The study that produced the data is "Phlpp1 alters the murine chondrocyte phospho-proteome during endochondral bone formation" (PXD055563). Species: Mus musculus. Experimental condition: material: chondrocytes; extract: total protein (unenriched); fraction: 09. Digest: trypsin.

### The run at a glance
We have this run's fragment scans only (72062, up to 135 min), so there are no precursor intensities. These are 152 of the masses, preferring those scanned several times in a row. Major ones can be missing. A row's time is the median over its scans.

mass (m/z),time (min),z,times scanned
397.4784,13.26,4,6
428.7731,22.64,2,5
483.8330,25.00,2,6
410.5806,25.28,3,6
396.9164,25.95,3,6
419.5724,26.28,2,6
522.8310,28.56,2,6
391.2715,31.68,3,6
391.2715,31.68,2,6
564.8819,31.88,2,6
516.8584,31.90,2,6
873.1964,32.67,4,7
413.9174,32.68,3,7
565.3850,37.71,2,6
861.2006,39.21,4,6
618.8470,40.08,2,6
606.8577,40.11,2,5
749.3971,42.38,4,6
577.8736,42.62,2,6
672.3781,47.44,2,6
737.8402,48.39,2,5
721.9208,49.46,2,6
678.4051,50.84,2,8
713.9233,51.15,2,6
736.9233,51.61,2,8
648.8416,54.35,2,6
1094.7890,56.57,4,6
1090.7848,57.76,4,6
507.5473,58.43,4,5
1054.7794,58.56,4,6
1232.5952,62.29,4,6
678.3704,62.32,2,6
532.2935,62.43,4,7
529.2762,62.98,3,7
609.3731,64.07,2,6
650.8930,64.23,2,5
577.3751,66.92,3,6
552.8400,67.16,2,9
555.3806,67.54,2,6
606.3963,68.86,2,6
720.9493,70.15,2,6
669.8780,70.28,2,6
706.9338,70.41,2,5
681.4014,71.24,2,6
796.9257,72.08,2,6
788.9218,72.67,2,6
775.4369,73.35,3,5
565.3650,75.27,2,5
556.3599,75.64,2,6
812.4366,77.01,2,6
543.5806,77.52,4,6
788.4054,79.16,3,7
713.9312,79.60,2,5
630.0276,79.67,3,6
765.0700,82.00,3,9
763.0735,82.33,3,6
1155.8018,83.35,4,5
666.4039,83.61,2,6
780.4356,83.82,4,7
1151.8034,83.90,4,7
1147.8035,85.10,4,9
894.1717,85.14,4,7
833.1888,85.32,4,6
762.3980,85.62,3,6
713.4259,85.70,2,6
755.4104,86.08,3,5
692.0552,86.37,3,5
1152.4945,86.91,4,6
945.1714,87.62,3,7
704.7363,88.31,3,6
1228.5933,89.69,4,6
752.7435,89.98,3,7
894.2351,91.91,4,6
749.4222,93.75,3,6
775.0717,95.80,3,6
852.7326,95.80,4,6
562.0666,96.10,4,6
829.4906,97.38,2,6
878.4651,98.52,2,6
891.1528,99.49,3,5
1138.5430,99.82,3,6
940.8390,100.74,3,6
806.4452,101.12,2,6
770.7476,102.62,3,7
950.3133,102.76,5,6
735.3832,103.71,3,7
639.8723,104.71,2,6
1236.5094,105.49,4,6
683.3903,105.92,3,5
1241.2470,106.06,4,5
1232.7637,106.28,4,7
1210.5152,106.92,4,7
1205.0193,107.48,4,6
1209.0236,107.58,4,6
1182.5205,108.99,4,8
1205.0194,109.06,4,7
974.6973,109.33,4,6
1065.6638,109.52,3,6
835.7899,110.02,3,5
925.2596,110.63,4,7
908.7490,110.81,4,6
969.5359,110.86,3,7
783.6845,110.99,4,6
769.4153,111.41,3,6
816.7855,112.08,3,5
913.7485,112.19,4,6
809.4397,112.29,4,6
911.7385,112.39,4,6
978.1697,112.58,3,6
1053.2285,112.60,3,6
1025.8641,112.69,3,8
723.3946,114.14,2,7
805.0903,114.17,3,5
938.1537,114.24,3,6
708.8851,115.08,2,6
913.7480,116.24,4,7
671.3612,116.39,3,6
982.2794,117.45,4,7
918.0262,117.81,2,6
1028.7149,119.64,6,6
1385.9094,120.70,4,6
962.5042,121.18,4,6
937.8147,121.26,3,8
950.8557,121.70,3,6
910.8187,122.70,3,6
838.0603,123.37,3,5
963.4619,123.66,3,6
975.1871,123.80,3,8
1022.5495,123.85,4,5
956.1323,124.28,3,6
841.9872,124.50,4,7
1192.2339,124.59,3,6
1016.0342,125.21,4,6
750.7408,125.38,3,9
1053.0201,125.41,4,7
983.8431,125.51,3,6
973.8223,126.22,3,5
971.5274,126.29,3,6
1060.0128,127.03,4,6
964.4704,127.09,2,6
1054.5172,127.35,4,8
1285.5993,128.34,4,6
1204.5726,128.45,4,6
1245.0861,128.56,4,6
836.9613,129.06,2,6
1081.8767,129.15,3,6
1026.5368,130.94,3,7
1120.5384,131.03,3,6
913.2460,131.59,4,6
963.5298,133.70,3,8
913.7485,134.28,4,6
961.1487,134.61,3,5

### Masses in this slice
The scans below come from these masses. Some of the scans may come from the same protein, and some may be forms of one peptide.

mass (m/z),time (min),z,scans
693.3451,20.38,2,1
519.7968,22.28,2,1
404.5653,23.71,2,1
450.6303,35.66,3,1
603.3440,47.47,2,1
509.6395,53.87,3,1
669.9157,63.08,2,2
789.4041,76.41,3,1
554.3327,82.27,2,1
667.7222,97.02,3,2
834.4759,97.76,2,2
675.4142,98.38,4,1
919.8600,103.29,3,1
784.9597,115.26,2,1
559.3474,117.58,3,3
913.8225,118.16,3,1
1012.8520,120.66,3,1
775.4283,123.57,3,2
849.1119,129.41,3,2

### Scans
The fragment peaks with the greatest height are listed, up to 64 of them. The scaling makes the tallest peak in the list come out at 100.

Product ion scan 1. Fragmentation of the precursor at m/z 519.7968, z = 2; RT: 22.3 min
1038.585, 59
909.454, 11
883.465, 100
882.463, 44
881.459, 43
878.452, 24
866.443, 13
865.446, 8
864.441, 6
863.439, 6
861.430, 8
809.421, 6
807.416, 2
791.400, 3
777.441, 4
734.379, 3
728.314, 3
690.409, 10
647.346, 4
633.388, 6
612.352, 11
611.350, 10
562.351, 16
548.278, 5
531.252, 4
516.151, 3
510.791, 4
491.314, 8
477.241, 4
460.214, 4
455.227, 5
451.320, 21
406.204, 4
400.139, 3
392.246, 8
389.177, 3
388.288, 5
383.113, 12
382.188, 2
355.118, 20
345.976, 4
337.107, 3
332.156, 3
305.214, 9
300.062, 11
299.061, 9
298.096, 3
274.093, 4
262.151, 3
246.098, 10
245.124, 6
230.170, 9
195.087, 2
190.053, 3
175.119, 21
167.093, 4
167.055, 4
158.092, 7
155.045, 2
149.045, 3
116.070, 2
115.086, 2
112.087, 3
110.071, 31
Candidates, best first: {"(+304.21)-SVAAGSSR": "99%"}
Protein: E3 ubiquitin-protein ligase TRIP12 (Trip12, G5E870)
Explained peaks:
| m/z | ion |
|---|---|
| 175.12 | y1 |
| 262.15 | y2 |
| 406.20 | y4 |
| 477.24 | y5 |
| 548.28 | y6 |
| 647.35 | y7 |
| 392.25 | b1 |
| 491.31 | b2 |
| 562.35 | b3 |
| 633.39 | b4 |
| 690.41 | b5 |
| 777.44 | b6 |
| 158.09 | y1-NH3 |
| 245.12 | y2-NH3 |
| 332.16 | y3-NH3 |
| 389.18 | y4-NH3 |
| 460.21 | y5-NH3 |
| 531.25 | y6-NH3 |
| 510.79 | p-H2O++ |
| 1038.59 | p |
| 112.09 | imm(R-NH3) |
| 305.21 | cleaved tag |

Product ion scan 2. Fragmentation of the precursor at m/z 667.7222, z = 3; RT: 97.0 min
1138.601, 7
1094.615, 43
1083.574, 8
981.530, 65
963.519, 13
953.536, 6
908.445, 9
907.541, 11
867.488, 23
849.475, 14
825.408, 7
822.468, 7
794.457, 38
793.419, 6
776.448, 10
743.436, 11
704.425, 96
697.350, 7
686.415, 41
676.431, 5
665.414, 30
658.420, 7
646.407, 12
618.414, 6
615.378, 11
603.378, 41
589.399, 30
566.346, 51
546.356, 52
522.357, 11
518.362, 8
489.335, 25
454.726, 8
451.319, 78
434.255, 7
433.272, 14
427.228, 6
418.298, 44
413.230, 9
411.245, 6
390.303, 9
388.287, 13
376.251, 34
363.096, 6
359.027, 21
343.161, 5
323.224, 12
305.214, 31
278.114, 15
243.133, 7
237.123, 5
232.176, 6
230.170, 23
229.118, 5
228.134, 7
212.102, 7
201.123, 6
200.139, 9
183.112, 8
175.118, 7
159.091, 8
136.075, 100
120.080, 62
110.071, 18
Candidates, best first: {"(+304.21)-IANTYNLIEVDK(+304.21)": "99%"}
Protein: Kelch-like protein 9 (Klhl9, Q6ZPT1)
Explained peaks:
| m/z | ion |
|---|---|
| 451.32 | y1 |
| 566.35 | y2 |
| 665.41 | y3 |
| 794.46 | y4 |
| 907.54 | y5 |
| 418.30 | b1 |
| 489.34 | b2 |
| 603.38 | b3 |
| 704.43 | b4 |
| 867.49 | b5 |
| 981.53 | b6 |
| 1094.62 | b7 |
| 776.45 | y4-H2O |
| 686.42 | b4-H2O |
| 849.48 | b5-H2O |
| 963.52 | b6-H2O |
| 390.30 | a1 |
| 676.43 | a4 |
| 953.54 | a6 |
| 200.14 | NL-CO internal |
| 201.12 | EV-CO internal |
| 228.13 | NL internal |
| 229.12 | EV internal |
| 243.13 | IE internal |
| 278.11 | YN internal |
| 136.08 | imm(Y) |
| 305.21 | cleaved tag |

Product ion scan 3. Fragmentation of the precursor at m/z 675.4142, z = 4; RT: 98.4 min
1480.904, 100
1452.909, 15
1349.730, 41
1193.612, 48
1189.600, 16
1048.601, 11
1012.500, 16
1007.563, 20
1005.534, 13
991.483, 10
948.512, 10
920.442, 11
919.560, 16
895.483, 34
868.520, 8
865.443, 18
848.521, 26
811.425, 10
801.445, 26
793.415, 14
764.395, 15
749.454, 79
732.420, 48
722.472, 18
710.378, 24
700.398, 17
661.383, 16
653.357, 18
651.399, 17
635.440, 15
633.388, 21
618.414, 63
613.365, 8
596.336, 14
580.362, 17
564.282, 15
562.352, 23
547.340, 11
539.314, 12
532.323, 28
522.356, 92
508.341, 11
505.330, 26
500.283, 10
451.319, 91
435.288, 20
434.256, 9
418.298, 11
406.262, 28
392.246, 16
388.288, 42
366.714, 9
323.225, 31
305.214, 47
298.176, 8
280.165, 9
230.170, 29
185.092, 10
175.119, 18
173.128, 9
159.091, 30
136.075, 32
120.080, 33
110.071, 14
Candidates, best first: {"(+304.21)-TVLMVAEK(+304.21)PSLAQSIAK(+304.21)": "99%"}
Protein: DNA topoisomerase 3-beta-1 (Top3b, Q9Z321)
Explained peaks:
| m/z | ion |
|---|---|
| 451.32 | y1 |
| 522.36 | y2 |
| 635.44 | y3 |
| 722.47 | y4 |
| 406.26 | b1 |
| 505.33 | b2 |
| 618.41 | b3 |
| 749.45 | b4 |
| 848.52 | b5 |
| 919.56 | b6 |
| 1048.60 | b7 |
| 1480.90 | b8 |
| 1452.91 | a8 |
| 280.17 | PSL-H2O internal |
| 298.18 | PSL internal |
| 633.39 | AEK(+304.21) internal |
| 305.21 | cleaved tag |
Probably mixed in: (+304.21)-SFGGGTGSGFTSLLM(+15.99)ER/3 at m/z 675.34, with y1 175.12, b2 539.31, y4 564.28, b3 596.34, b4 653.36, b5 710.38, y6 764.40, b6 811.43, y7 865.44, b9 1012.50

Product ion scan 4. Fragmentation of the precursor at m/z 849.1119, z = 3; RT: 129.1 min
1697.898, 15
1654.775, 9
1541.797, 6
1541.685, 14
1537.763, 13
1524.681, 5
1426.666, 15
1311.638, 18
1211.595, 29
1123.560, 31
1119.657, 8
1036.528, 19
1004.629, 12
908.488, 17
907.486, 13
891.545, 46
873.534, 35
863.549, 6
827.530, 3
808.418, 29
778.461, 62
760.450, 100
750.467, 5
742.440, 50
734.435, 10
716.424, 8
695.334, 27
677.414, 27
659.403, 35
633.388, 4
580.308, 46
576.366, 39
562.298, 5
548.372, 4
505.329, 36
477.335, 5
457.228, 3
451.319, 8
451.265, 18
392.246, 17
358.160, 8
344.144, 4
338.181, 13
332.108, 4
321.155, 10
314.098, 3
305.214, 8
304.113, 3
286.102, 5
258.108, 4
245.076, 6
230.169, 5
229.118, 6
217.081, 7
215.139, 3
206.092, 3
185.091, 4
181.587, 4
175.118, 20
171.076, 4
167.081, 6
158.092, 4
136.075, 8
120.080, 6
Candidates, best first: {"(+304.21)-SIATTLIDDTSSEVLDELYR": "99%"}
Protein: Tumor necrosis factor alpha-induced protein 8 (Tnfaip8, Q921Z5)
Explained peaks:
| m/z | ion |
|---|---|
| 175.12 | y1 |
| 338.18 | y2 |
| 451.27 | y3 |
| 580.31 | y4 |
| 695.33 | y5 |
| 808.42 | y6 |
| 907.49 | y7 |
| 1036.53 | y8 |
| 1123.56 | y9 |
| 1311.64 | y11 |
| 1426.67 | y12 |
| 1541.69 | y13 |
| 1654.78 | y14 |
| 392.25 | b1 |
| 505.33 | b2 |
| 576.37 | b3 |
| 677.41 | b4 |
| 778.46 | b5 |
| 891.55 | b6 |
| 1004.63 | b7 |
| 1119.66 | b8 |
| 158.09 | y1-NH3 |
| 321.16 | y2-NH3 |
| 562.30 | y4-H2O |
| 659.40 | b4-H2O |
| 760.45 | b5-H2O |
| 873.53 | b6-H2O |
| 477.34 | a2 |
| 548.37 | a3 |
| 750.47 | a5 |
| 863.55 | a6 |
| 215.14 | TL internal |
| 217.08 | DT internal |
| 229.12 | ID internal |
| 245.08 | DE internal |
| 286.10 | DTS-H2O internal |
| 304.11 | DTS internal |
| 314.10 | DDT-H2O internal |
| 332.11 | DDT internal |
| 344.14 | IDD internal |
| 358.16 | LDE internal |
| 457.23 | LIDD internal |
| 136.08 | imm(Y) |
| 305.21 | cleaved tag |

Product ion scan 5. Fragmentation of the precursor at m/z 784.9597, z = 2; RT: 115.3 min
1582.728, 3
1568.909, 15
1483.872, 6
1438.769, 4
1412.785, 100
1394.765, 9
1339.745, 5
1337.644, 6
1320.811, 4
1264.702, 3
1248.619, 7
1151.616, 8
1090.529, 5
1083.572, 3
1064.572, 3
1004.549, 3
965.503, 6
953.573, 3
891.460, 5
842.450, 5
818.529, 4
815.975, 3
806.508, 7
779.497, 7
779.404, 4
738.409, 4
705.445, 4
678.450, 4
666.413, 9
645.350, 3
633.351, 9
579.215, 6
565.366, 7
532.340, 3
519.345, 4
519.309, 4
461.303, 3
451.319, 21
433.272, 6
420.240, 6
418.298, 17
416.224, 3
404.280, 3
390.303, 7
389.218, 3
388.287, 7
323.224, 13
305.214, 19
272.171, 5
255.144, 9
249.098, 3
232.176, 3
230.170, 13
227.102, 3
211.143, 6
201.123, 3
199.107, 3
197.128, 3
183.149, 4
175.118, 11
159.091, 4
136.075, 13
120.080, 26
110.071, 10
Candidates, best first: {"(+304.21)-LFLQFVTGSPR": "99%"}
Protein: E3 ubiquitin-protein ligase TRIP12 (Trip12, G5E870)
Explained peaks:
| m/z | ion |
|---|---|
| 175.12 | y1 |
| 272.17 | y2 |
| 416.22 | y4 |
| 891.46 | y8 |
| 1004.55 | y9 |
| 1151.62 | y10 |
| 418.30 | b1 |
| 565.37 | b2 |
| 678.45 | b3 |
| 806.51 | b4 |
| 953.57 | b5 |
| 255.14 | y2-NH3 |
| 390.30 | a1 |
| 1568.91 | p |
| 389.22 | FLQ internal |
| 120.08 | imm(F) |
| 305.21 | cleaved tag |

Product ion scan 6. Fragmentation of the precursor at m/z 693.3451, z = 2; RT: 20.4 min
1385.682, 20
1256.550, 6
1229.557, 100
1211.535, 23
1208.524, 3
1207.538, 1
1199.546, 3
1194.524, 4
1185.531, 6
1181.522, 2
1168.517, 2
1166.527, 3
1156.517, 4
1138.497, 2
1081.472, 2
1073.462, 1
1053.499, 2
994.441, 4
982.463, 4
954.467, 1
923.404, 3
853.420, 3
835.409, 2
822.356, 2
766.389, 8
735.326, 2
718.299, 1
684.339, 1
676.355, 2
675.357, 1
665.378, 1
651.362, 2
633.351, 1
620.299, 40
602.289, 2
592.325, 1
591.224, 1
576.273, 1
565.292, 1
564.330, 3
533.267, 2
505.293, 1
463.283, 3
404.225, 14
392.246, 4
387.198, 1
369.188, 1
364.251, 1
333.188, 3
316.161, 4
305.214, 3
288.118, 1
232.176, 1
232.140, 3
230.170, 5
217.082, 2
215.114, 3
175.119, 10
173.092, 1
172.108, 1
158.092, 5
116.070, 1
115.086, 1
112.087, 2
Candidates, best first: {"(+304.21)-SATSDSEATGR": "99%"}
Protein: Neugrin (Ngrn, Q99KS2)
Explained peaks:
| m/z | ion |
|---|---|
| 175.12 | y1 |
| 232.14 | y2 |
| 333.19 | y3 |
| 404.23 | y4 |
| 533.27 | y5 |
| 620.30 | y6 |
| 735.33 | y7 |
| 822.36 | y8 |
| 923.40 | y9 |
| 994.44 | y10 |
| 392.25 | b1 |
| 463.28 | b2 |
| 564.33 | b3 |
| 651.36 | b4 |
| 766.39 | b5 |
| 853.42 | b6 |
| 982.46 | b7 |
| 1053.50 | b8 |
| 158.09 | y1-NH3 |
| 215.11 | y2-NH3 |
| 316.16 | y3-NH3 |
| 387.20 | y4-NH3 |
| 602.29 | y6-H2O |
| 718.30 | y7-NH3 |
| 633.35 | b4-H2O |
| 835.41 | b6-H2O |
| 364.25 | a1 |
| 954.47 | a7 |
| 684.34 | p-H2O++ |
| 1385.68 | p |
| 288.12 | SEA internal |
| 112.09 | imm(R-NH3) |
| 305.21 | cleaved tag |

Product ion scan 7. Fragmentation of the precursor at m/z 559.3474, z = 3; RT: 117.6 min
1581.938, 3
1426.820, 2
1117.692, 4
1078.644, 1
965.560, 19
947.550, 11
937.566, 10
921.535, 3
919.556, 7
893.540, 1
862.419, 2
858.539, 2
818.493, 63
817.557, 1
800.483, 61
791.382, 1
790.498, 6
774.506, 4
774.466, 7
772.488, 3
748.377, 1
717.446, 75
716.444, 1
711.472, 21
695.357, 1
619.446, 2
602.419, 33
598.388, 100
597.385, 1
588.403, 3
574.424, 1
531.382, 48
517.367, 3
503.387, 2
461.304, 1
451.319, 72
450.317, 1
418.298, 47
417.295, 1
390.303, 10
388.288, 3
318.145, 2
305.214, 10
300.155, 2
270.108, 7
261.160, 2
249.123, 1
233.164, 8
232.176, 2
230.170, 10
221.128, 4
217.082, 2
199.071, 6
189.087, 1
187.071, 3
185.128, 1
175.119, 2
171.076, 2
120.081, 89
Candidates, best first: {"(+304.21)-IIADTFLFK(+304.21)": "99%"}
Protein: Isopentenyl-diphosphate Delta-isomerase 1 (Idi1, P58044)
Explained peaks:
| m/z | ion |
|---|---|
| 451.32 | y1 |
| 598.39 | y2 |
| 711.47 | y3 |
| 858.54 | y4 |
| 418.30 | b1 |
| 531.38 | b2 |
| 602.42 | b3 |
| 717.45 | b4 |
| 818.49 | b5 |
| 965.56 | b6 |
| 1078.64 | b7 |
| 800.48 | b5-H2O |
| 947.55 | b6-H2O |
| 390.30 | a1 |
| 503.39 | a2 |
| 574.42 | a3 |
| 790.50 | a5 |
| 937.57 | a6 |
| 185.13 | IA internal |
| 187.07 | AD internal |
| 189.09 | DT-CO internal |
| 199.07 | DT-H2O internal |
| 217.08 | DT internal |
| 221.13 | TF-CO internal |
| 233.16 | FL-CO internal |
| 249.12 | TF internal |
| 261.16 | FL internal |
| 300.16 | IAD internal |
| 120.08 | imm(F) |
| 305.21 | cleaved tag |

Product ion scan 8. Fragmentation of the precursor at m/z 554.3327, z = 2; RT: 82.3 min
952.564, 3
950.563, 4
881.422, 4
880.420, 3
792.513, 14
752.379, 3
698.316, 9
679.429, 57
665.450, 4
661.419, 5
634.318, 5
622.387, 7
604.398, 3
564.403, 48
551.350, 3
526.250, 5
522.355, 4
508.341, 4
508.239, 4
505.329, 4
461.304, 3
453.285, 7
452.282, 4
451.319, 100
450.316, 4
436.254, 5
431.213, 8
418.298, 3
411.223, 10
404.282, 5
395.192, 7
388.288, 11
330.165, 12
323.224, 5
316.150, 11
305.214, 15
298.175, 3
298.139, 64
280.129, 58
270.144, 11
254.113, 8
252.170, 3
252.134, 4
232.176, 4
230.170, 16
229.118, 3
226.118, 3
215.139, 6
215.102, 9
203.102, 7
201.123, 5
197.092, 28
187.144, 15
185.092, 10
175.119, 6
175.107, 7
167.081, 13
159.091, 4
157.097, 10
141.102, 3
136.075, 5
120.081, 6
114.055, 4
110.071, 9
Candidates, best first: {"(+42.01)-ATTLDLK(+304.21)": "99%"}
Protein: Coiled-coil domain-containing protein 9 (Ccdc9, Q8VC31)
Explained peaks:
| m/z | ion |
|---|---|
| 451.32 | y1 |
| 564.40 | y2 |
| 679.43 | y3 |
| 792.51 | y4 |
| 114.06 | b1 |
| 215.10 | b2 |
| 316.15 | b3 |
| 661.42 | y3-H2O |
| 197.09 | b2-H2O |
| 298.14 | b3-H2O |
| 411.22 | b4-H2O |
| 526.25 | b5-H2O |
| 175.11 | TT-CO internal |
| 185.09 | TT-H2O internal |
| 187.14 | TL-CO internal |
| 201.12 | LD-CO internal |
| 203.10 | TT internal |
| 215.14 | TL internal |
| 229.12 | LD internal |
| 330.17 | TLD internal |
| 431.21 | TTLD internal |
| 305.21 | cleaved tag |

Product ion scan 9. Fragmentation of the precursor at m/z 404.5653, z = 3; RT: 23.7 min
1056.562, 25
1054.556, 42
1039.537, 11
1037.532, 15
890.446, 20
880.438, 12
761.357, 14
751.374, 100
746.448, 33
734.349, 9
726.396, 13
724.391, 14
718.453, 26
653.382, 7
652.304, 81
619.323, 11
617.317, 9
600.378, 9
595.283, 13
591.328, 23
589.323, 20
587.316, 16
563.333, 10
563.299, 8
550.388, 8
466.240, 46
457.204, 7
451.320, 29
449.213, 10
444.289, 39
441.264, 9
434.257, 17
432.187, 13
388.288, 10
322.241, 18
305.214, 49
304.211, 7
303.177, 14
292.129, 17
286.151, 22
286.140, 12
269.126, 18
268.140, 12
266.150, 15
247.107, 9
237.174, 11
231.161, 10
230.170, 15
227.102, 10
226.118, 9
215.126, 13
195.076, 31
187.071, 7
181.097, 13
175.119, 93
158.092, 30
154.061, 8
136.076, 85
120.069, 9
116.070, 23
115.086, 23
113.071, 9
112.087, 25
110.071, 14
Candidates, best first: {"(+304.21)-RVGEYQR": "99%"}
Protein: Ribonucleoside-diphosphate reductase subunit M2 (Rrm2, P11157)
Explained peaks:
| m/z | ion |
|---|---|
| 175.12 | y1 |
| 303.18 | y2 |
| 466.24 | y3 |
| 595.28 | y4 |
| 652.30 | y5 |
| 751.37 | y6 |
| 231.16 | b1++ |
| 746.45 | b4 |
| 158.09 | y1-NH3 |
| 286.15 | y2-NH3 |
| 449.21 | y3-NH3 |
| 734.35 | y6-NH3 |
| 600.38 | b3-NH3 |
| 718.45 | a4 |
| 187.07 | GE internal |
| 286.14 | VGE internal |
| 292.13 | YQ internal |
| 112.09 | imm(R-NH3) |
| 136.08 | imm(Y) |
| 305.21 | cleaved tag |

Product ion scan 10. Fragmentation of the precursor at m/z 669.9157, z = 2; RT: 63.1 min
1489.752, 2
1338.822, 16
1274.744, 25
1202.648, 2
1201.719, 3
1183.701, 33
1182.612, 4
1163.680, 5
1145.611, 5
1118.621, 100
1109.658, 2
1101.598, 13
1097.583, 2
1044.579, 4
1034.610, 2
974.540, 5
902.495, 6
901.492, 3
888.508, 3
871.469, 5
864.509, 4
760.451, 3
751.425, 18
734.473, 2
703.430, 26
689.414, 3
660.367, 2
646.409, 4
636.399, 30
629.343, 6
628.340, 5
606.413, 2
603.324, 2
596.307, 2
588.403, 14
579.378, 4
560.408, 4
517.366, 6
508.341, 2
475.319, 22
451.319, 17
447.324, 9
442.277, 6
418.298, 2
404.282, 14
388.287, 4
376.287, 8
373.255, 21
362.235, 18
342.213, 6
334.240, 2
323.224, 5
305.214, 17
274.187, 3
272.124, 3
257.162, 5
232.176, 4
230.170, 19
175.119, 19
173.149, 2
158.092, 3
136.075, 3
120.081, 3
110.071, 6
Candidates, best first: {"(+304.21)-GIIDQGK(+304.21)": "25%", "(+304.21)-LGLQDGK(+304.21)": "5%"}
Explained peaks, taking the likeliest candidate:
| m/z | ion |
|---|---|
| 451.32 | y1 |
| 508.34 | y2 |
| 636.40 | y3 |
| 751.43 | y4 |
| 864.51 | y5 |
| 362.24 | b1 |
| 475.32 | b2 |
| 588.40 | b3 |
| 703.43 | b4 |
| 888.51 | b6 |
| 334.24 | a1 |
| 447.32 | a2 |
| 560.41 | a3 |
| 1338.82 | p |
| 305.21 | cleaved tag |

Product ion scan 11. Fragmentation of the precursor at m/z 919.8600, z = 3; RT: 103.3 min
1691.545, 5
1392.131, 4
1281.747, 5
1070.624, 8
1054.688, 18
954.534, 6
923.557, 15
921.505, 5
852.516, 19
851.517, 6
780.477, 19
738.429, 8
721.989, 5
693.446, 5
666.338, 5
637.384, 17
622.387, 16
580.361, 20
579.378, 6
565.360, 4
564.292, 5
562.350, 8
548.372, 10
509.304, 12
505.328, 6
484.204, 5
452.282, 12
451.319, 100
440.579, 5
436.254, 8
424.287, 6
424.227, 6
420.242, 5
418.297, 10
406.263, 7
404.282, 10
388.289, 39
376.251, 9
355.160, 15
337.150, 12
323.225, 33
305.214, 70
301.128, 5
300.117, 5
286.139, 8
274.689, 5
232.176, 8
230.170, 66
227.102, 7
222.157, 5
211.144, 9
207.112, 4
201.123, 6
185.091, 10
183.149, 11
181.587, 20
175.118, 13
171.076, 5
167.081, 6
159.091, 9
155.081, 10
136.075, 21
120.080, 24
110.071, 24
Candidates, best first: {"(+304.21)-FGLK(+304.21)PYTSFQELTGEK(+304.21)": "99%"}
Protein: Prostaglandin G/H synthase 1 (Ptgs1, P22437)
Explained peaks:
| m/z | ion |
|---|---|
| 451.32 | y1 |
| 580.36 | y2 |
| 637.38 | y3 |
| 738.43 | y4 |
| 851.52 | y5 |
| 452.28 | b1 |
| 509.30 | b2 |
| 622.39 | b3 |
| 1054.69 | b4 |
| 562.35 | y2-H2O |
| 424.29 | a1 |
| 120.08 | imm(F) |
| 136.08 | imm(Y) |
| 305.21 | cleaved tag |

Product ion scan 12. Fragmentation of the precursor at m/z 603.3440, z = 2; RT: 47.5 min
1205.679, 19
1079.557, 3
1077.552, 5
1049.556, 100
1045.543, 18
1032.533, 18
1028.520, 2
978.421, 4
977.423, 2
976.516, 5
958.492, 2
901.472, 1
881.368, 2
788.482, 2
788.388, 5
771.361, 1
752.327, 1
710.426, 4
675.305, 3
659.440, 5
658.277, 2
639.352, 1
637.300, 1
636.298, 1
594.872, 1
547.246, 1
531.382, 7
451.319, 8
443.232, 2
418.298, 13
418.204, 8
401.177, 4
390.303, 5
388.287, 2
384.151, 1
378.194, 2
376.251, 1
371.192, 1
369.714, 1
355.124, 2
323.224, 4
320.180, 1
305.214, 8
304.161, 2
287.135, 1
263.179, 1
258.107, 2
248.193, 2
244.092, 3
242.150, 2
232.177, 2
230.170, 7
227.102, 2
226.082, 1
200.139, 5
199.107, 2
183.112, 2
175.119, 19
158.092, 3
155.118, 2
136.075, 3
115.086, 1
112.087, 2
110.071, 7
Candidates, best first: {"(+304.21)-IIQENER": "99%"}
Protein: FK506-binding protein 15 (Fkbp15, Q6P9Q6)
Explained peaks:
| m/z | ion |
|---|---|
| 175.12 | y1 |
| 304.16 | y2 |
| 418.20 | y3 |
| 547.25 | y4 |
| 675.31 | y5 |
| 788.39 | y6 |
| 418.30 | b1 |
| 531.38 | b2 |
| 659.44 | b3 |
| 788.48 | b4 |
| 158.09 | y1-NH3 |
| 287.14 | y2-NH3 |
| 401.18 | y3-NH3 |
| 658.28 | y5-NH3 |
| 771.36 | y6-NH3 |
| 390.30 | a1 |
| 1205.68 | p |
| 371.19 | IQE internal |
| 112.09 | imm(R-NH3) |
| 305.21 | cleaved tag |

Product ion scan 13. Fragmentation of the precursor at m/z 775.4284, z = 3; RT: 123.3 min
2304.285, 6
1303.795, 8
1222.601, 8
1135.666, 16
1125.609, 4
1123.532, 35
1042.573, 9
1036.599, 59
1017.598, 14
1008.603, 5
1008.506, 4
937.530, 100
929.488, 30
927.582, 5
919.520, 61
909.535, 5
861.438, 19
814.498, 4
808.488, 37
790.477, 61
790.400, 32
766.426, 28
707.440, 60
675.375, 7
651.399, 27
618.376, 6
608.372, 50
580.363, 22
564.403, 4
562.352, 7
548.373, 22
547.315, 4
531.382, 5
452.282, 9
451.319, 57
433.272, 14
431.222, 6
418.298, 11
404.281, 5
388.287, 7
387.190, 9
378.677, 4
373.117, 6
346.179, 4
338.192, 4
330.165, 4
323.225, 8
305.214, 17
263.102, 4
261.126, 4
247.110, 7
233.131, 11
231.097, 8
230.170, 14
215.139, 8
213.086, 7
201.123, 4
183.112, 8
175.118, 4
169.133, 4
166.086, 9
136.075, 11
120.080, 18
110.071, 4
Candidates, best first: {"(+304.21)-FGVVTEVVM(+15.99)IYDAEK(+304.21)": "99%"}
Protein: DAZ-associated protein 1 (Dazap1, Q9JII5)
Explained peaks:
| m/z | ion |
|---|---|
| 451.32 | y1 |
| 580.36 | y2 |
| 651.40 | y3 |
| 766.43 | y4 |
| 929.49 | y5 |
| 1042.57 | y6 |
| 452.28 | b1 |
| 608.37 | b3 |
| 707.44 | b4 |
| 808.49 | b5 |
| 937.53 | b6 |
| 1036.60 | b7 |
| 1135.67 | b8 |
| 562.35 | y2-H2O |
| 1125.61 | y7-CH4SO |
| 790.48 | b5-H2O |
| 919.52 | b6-H2O |
| 909.54 | a6 |
| 1008.60 | a7 |
| 183.11 | VT-H2O internal |
| 201.12 | VT internal |
| 213.09 | TE-H2O internal |
| 231.10 | TE internal |
| 233.13 | M(+15.99)I-CO internal |
| 247.11 | VM(+15.99) internal |
| 261.13 | M(+15.99)I internal |
| 330.17 | VTE internal |
| 346.18 | VVM(+15.99) internal |
| 120.08 | imm(F) |
| 136.08 | imm(Y) |
| 305.21 | cleaved tag |

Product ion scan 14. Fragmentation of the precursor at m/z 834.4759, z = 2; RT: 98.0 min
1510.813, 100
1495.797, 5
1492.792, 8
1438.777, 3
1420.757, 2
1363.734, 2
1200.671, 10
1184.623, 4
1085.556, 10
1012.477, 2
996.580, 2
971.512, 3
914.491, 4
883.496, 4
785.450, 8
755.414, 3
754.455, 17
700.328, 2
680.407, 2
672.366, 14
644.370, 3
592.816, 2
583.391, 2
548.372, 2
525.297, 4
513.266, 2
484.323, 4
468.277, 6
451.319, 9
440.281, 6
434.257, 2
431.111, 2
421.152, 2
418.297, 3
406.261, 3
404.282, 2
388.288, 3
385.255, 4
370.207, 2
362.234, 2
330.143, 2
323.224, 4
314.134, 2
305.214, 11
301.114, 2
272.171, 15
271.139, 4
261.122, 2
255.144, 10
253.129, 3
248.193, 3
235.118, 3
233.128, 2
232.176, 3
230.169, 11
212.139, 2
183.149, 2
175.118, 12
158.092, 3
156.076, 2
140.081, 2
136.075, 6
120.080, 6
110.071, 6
Candidates, best first: {"(+304.21)-YGFIEGNVVIPR": "99%"}
Protein: CD44 antigen (Cd44, P15379)
Explained peaks:
| m/z | ion |
|---|---|
| 175.12 | y1 |
| 272.17 | y2 |
| 385.26 | y3 |
| 484.32 | y4 |
| 583.39 | y5 |
| 754.46 | y7 |
| 883.50 | y8 |
| 996.58 | y9 |
| 1200.67 | y11 |
| 468.28 | b1 |
| 525.30 | b2 |
| 672.37 | b3 |
| 785.45 | b4 |
| 914.49 | b5 |
| 971.51 | b6 |
| 1085.56 | b7 |
| 1184.62 | b8 |
| 158.09 | y1-NH3 |
| 255.14 | y2-NH3 |
| 680.41 | y6-NH3 |
| 440.28 | a1 |
| 644.37 | a3 |
| 271.14 | GNV internal |
| 301.11 | EGN internal |
| 370.21 | GNVV internal |
| 120.08 | imm(F) |
| 136.08 | imm(Y) |
| 305.21 | cleaved tag |

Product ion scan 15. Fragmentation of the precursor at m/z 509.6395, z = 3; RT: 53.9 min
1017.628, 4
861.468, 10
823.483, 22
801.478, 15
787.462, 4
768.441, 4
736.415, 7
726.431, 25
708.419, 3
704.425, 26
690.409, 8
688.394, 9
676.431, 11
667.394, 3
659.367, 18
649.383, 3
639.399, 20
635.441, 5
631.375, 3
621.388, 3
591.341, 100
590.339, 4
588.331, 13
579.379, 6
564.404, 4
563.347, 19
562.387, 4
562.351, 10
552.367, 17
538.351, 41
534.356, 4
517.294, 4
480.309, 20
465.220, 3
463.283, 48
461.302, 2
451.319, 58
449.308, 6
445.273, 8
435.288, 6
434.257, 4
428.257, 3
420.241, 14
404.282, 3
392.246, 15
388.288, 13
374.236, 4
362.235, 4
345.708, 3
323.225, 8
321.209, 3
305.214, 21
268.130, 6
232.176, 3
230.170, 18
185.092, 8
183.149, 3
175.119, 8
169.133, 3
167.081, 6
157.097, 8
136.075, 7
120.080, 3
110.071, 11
Candidates, best first: {"(+304.21)-SAQLPSTSK(+304.21)": "99%"}
Protein: E3 ubiquitin-protein ligase TRIP12 (Trip12, G5E870)
Explained peaks:
| m/z | ion |
|---|---|
| 451.32 | y1 |
| 538.35 | y2 |
| 639.40 | y3 |
| 726.43 | y4 |
| 823.48 | y5 |
| 392.25 | b1 |
| 463.28 | b2 |
| 591.34 | b3 |
| 704.43 | b4 |
| 801.48 | b5 |
| 621.39 | y3-H2O |
| 708.42 | y4-H2O |
| 445.27 | b2-H2O |
| 435.29 | a2 |
| 563.35 | a3 |
| 676.43 | a4 |
| 157.10 | PS-CO internal |
| 167.08 | PS-H2O internal |
| 185.09 | PS internal |
| 305.21 | cleaved tag |

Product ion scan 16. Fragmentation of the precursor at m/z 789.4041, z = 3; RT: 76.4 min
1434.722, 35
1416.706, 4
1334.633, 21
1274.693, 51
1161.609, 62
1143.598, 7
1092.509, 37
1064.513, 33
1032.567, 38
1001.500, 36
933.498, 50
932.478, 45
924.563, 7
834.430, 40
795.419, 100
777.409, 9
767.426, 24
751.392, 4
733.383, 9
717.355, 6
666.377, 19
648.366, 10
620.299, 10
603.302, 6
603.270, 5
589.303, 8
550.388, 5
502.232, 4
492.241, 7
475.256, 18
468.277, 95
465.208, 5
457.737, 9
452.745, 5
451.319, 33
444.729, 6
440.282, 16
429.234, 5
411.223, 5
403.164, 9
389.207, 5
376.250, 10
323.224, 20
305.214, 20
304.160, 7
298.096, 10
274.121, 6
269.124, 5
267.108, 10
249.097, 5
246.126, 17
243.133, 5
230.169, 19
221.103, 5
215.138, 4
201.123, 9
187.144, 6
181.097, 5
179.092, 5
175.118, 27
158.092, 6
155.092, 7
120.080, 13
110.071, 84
Candidates, best first: {"(+304.21)-YPTEHC(+57.02)IEVVTLQSTER": "99%"}
Protein: Urokinase plasminogen activator surface receptor (Plaur, P35456)
Explained peaks:
| m/z | ion |
|---|---|
| 175.12 | y1 |
| 304.16 | y2 |
| 492.24 | y4 |
| 620.30 | y5 |
| 733.38 | y6 |
| 834.43 | y7 |
| 933.50 | y8 |
| 1032.57 | y9 |
| 1161.61 | y10 |
| 1274.69 | y11 |
| 1434.72 | y12 |
| 468.28 | b1 |
| 666.38 | b3 |
| 795.42 | b4 |
| 932.48 | b5 |
| 1092.51 | b6 |
| 603.30 | b7++ |
| 1334.63 | b8 |
| 717.36 | b9++ |
| 158.09 | y1-NH3 |
| 603.27 | y5-NH3 |
| 1143.60 | y10-H2O |
| 1416.71 | y12-H2O |
| 648.37 | b3-H2O |
| 777.41 | b4-H2O |
| 457.74 | b5-H2O++ |
| 440.28 | a1 |
| 767.43 | a4 |
| 1064.51 | a6 |
| 187.14 | TL-CO internal |
| 201.12 | VT internal |
| 215.14 | TL internal |
| 243.13 | IE internal |
| 246.13 | C(+57.02)I-CO internal |
| 249.10 | EH-H2O internal |
| 267.11 | EH internal |
| 274.12 | C(+57.02)I internal |
| 298.10 | HC(+57.02) internal |
| 403.16 | C(+57.02)IE internal |
| 429.23 | EVVT internal |
| 465.21 | PTEH internal |
| 502.23 | C(+57.02)IEV internal |
| 110.07 | imm(H) |
| 305.21 | cleaved tag |

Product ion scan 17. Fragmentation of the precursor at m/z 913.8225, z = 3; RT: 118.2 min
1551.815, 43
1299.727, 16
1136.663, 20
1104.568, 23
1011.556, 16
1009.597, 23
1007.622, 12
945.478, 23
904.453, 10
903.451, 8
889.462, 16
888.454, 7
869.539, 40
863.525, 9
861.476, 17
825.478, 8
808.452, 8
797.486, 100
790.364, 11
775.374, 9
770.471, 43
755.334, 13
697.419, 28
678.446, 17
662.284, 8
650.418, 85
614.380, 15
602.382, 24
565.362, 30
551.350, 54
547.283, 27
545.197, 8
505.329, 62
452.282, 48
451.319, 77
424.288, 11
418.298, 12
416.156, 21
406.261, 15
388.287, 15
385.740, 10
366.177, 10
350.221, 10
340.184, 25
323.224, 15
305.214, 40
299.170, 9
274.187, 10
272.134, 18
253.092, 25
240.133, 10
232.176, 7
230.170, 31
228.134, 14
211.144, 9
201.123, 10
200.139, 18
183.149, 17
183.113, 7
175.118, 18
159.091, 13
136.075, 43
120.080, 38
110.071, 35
Candidates, best first: {"(+304.21)-FVVFPIEYHDIWQM(+15.99)YK(+304.21)": "99%"}
Protein: Ribonucleoside-diphosphate reductase subunit M2 (Rrm2, P11157)
Explained peaks:
| m/z | ion |
|---|---|
| 451.32 | y1 |
| 614.38 | y2 |
| 452.28 | b1 |
| 551.35 | b2 |
| 650.42 | b3 |
| 797.49 | b4 |
| 1007.62 | b6 |
| 1136.66 | b7 |
| 1299.73 | b8 |
| 1551.82 | b10 |
| 697.42 | y3-CH4SO |
| 825.48 | y4-CH4SO |
| 1011.56 | y5-CH4SO |
| 424.29 | a1 |
| 183.15 | PI-CO internal |
| 211.14 | PI internal |
| 253.09 | HD internal |
| 340.18 | PIE internal |
| 366.18 | HDI internal |
| 416.16 | YHD internal |
| 545.20 | EYHD internal |
| 755.33 | PIEYHD internal |
| 110.07 | imm(H) |
| 120.08 | imm(F) |
| 136.08 | imm(Y) |
| 159.09 | imm(W) |
| 305.21 | cleaved tag |

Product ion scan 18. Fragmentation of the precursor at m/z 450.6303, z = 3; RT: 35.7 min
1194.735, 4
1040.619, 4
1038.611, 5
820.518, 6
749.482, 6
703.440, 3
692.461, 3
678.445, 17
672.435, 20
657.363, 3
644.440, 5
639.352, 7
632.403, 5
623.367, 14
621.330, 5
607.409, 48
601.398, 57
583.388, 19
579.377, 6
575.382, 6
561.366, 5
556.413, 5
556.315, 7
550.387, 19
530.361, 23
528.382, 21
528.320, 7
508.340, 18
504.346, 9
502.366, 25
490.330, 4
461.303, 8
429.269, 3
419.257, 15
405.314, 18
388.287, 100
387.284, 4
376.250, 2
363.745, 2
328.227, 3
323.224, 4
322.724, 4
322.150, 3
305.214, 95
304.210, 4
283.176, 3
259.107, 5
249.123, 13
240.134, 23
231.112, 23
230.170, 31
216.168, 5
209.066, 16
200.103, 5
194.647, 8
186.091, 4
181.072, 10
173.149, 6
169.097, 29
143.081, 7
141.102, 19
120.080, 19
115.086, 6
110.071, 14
Candidates, best first: {"K(+304.21)PAAAGVK(+304.21)": "80%"}
Protein: Histone H1.5 (H1-5, P43276), if the peptide is right
Explained peaks:
| m/z | ion |
|---|---|
| 550.39 | y2 |
| 607.41 | y3 |
| 304.21 | y3++ |
| 678.45 | y4 |
| 749.48 | y5 |
| 820.52 | y6 |
| 530.36 | b2 |
| 601.40 | b3 |
| 672.44 | b4 |
| 583.39 | b3-H2O |
| 405.31 | a1 |
| 502.37 | a2 |
| 644.44 | a4 |
| 200.10 | AAG internal |
| 240.13 | PAA internal |
| 305.21 | cleaved tag |

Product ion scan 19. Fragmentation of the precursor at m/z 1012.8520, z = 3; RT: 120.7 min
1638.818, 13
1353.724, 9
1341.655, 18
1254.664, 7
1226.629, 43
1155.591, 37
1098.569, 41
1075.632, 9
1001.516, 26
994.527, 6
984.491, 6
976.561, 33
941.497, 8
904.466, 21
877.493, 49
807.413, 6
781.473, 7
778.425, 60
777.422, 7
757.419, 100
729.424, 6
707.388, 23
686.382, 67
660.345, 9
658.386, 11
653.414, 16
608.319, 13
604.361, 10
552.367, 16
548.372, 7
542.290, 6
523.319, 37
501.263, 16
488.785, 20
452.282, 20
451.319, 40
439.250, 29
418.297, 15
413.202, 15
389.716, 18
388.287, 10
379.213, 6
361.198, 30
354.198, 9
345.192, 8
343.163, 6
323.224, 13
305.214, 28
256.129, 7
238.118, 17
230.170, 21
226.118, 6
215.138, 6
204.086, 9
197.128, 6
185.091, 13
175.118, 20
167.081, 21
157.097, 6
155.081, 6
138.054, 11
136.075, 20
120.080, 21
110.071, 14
Candidates, best first: {"(+304.21)-FAYAPSALEGSPSLDAGPPPFGLEWR": "99%"}
Protein: Tapasin (Tapbp, Q9R233)
Explained peaks:
| m/z | ion |
|---|---|
| 175.12 | y1 |
| 361.20 | y2 |
| 660.35 | y5 |
| 807.41 | y6 |
| 904.47 | y7 |
| 1001.52 | y8 |
| 501.26 | y8++ |
| 1098.57 | y9 |
| 1155.59 | y10 |
| 1226.63 | y11 |
| 1341.66 | y12 |
| 1638.82 | y15 |
| 452.28 | b1 |
| 523.32 | b2 |
| 686.38 | b3 |
| 757.42 | b4 |
| 941.50 | b6 |
| 1254.66 | b9 |
| 984.49 | y8-NH3 |
| 994.53 | b7-H2O |
| 658.39 | a3 |
| 729.42 | a4 |
| 155.08 | GP internal |
| 157.10 | PS-CO internal |
| 167.08 | PS-H2O internal |
| 185.09 | PS internal |
| 226.12 | AGP internal |
| 238.12 | APS-H2O internal |
| 256.13 | APS internal |
| 413.20 | PSLD internal |
| 120.08 | imm(F) |
| 136.08 | imm(Y) |
| 305.21 | cleaved tag |

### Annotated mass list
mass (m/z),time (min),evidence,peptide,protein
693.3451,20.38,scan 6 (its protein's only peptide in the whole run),(+304.21)-SATSDSEATGR,Ngrn (rests on one peptide)
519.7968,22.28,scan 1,(+304.21)-SVAAGSSR,Trip12
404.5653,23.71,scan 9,(+304.21)-RVGEYQR,Rrm2
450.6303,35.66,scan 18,K(+304.21)PAAAGVK(+304.21) (uncertain),"H1-5, if the peptide is right"
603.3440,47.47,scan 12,(+304.21)-IIQENER,Fkbp15
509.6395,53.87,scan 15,(+304.21)-SAQLPSTSK(+304.21),Trip12
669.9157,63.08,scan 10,(+304.21)-GIIDQGK(+304.21) (only a guess),-
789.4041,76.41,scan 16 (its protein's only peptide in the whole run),(+304.21)-YPTEHC(+57.02)IEVVTLQSTER,Plaur (rests on one peptide)
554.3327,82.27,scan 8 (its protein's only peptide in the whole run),(+42.01)-ATTLDLK(+304.21),Ccdc9 (rests on one peptide)
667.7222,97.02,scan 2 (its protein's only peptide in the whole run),(+304.21)-IANTYNLIEVDK(+304.21),Klhl9 (rests on one peptide)
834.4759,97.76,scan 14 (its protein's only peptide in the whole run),(+304.21)-YGFIEGNVVIPR,Cd44 (rests on one peptide)
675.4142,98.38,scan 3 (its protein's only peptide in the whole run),(+304.21)-TVLMVAEK(+304.21)PSLAQSIAK(+304.21),Top3b (rests on one peptide)
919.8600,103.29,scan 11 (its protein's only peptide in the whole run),(+304.21)-FGLK(+304.21)PYTSFQELTGEK(+304.21),Ptgs1 (rests on one peptide)
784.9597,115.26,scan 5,(+304.21)-LFLQFVTGSPR,Trip12
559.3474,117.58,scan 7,(+304.21)-IIADTFLFK(+304.21),Idi1
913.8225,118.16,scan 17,(+304.21)-FVVFPIEYHDIWQM(+15.99)YK(+304.21),Rrm2
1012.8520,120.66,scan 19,(+304.21)-FAYAPSALEGSPSLDAGPPPFGLEWR,Tapbp
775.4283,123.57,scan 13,(+304.21)-FGVVTEVVM(+15.99)IYDAEK(+304.21),Dazap1
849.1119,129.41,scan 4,(+304.21)-SIATTLIDDTSSEVLDELYR,Tnfaip8

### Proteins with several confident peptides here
- Scans 1, 5 and 15: 3 peptides of E3 ubiquitin-protein ligase TRIP12 (Trip12, G5E870). These scans cover residues 124-132, 138-145 and 1946-1956 of its 2025 residues.
- Scans 9 and 17: 2 peptides of Ribonucleoside-diphosphate reductase subunit M2 (Rrm2, P11157). These scans cover residues 81-96 and 366-372 of its 390 residues.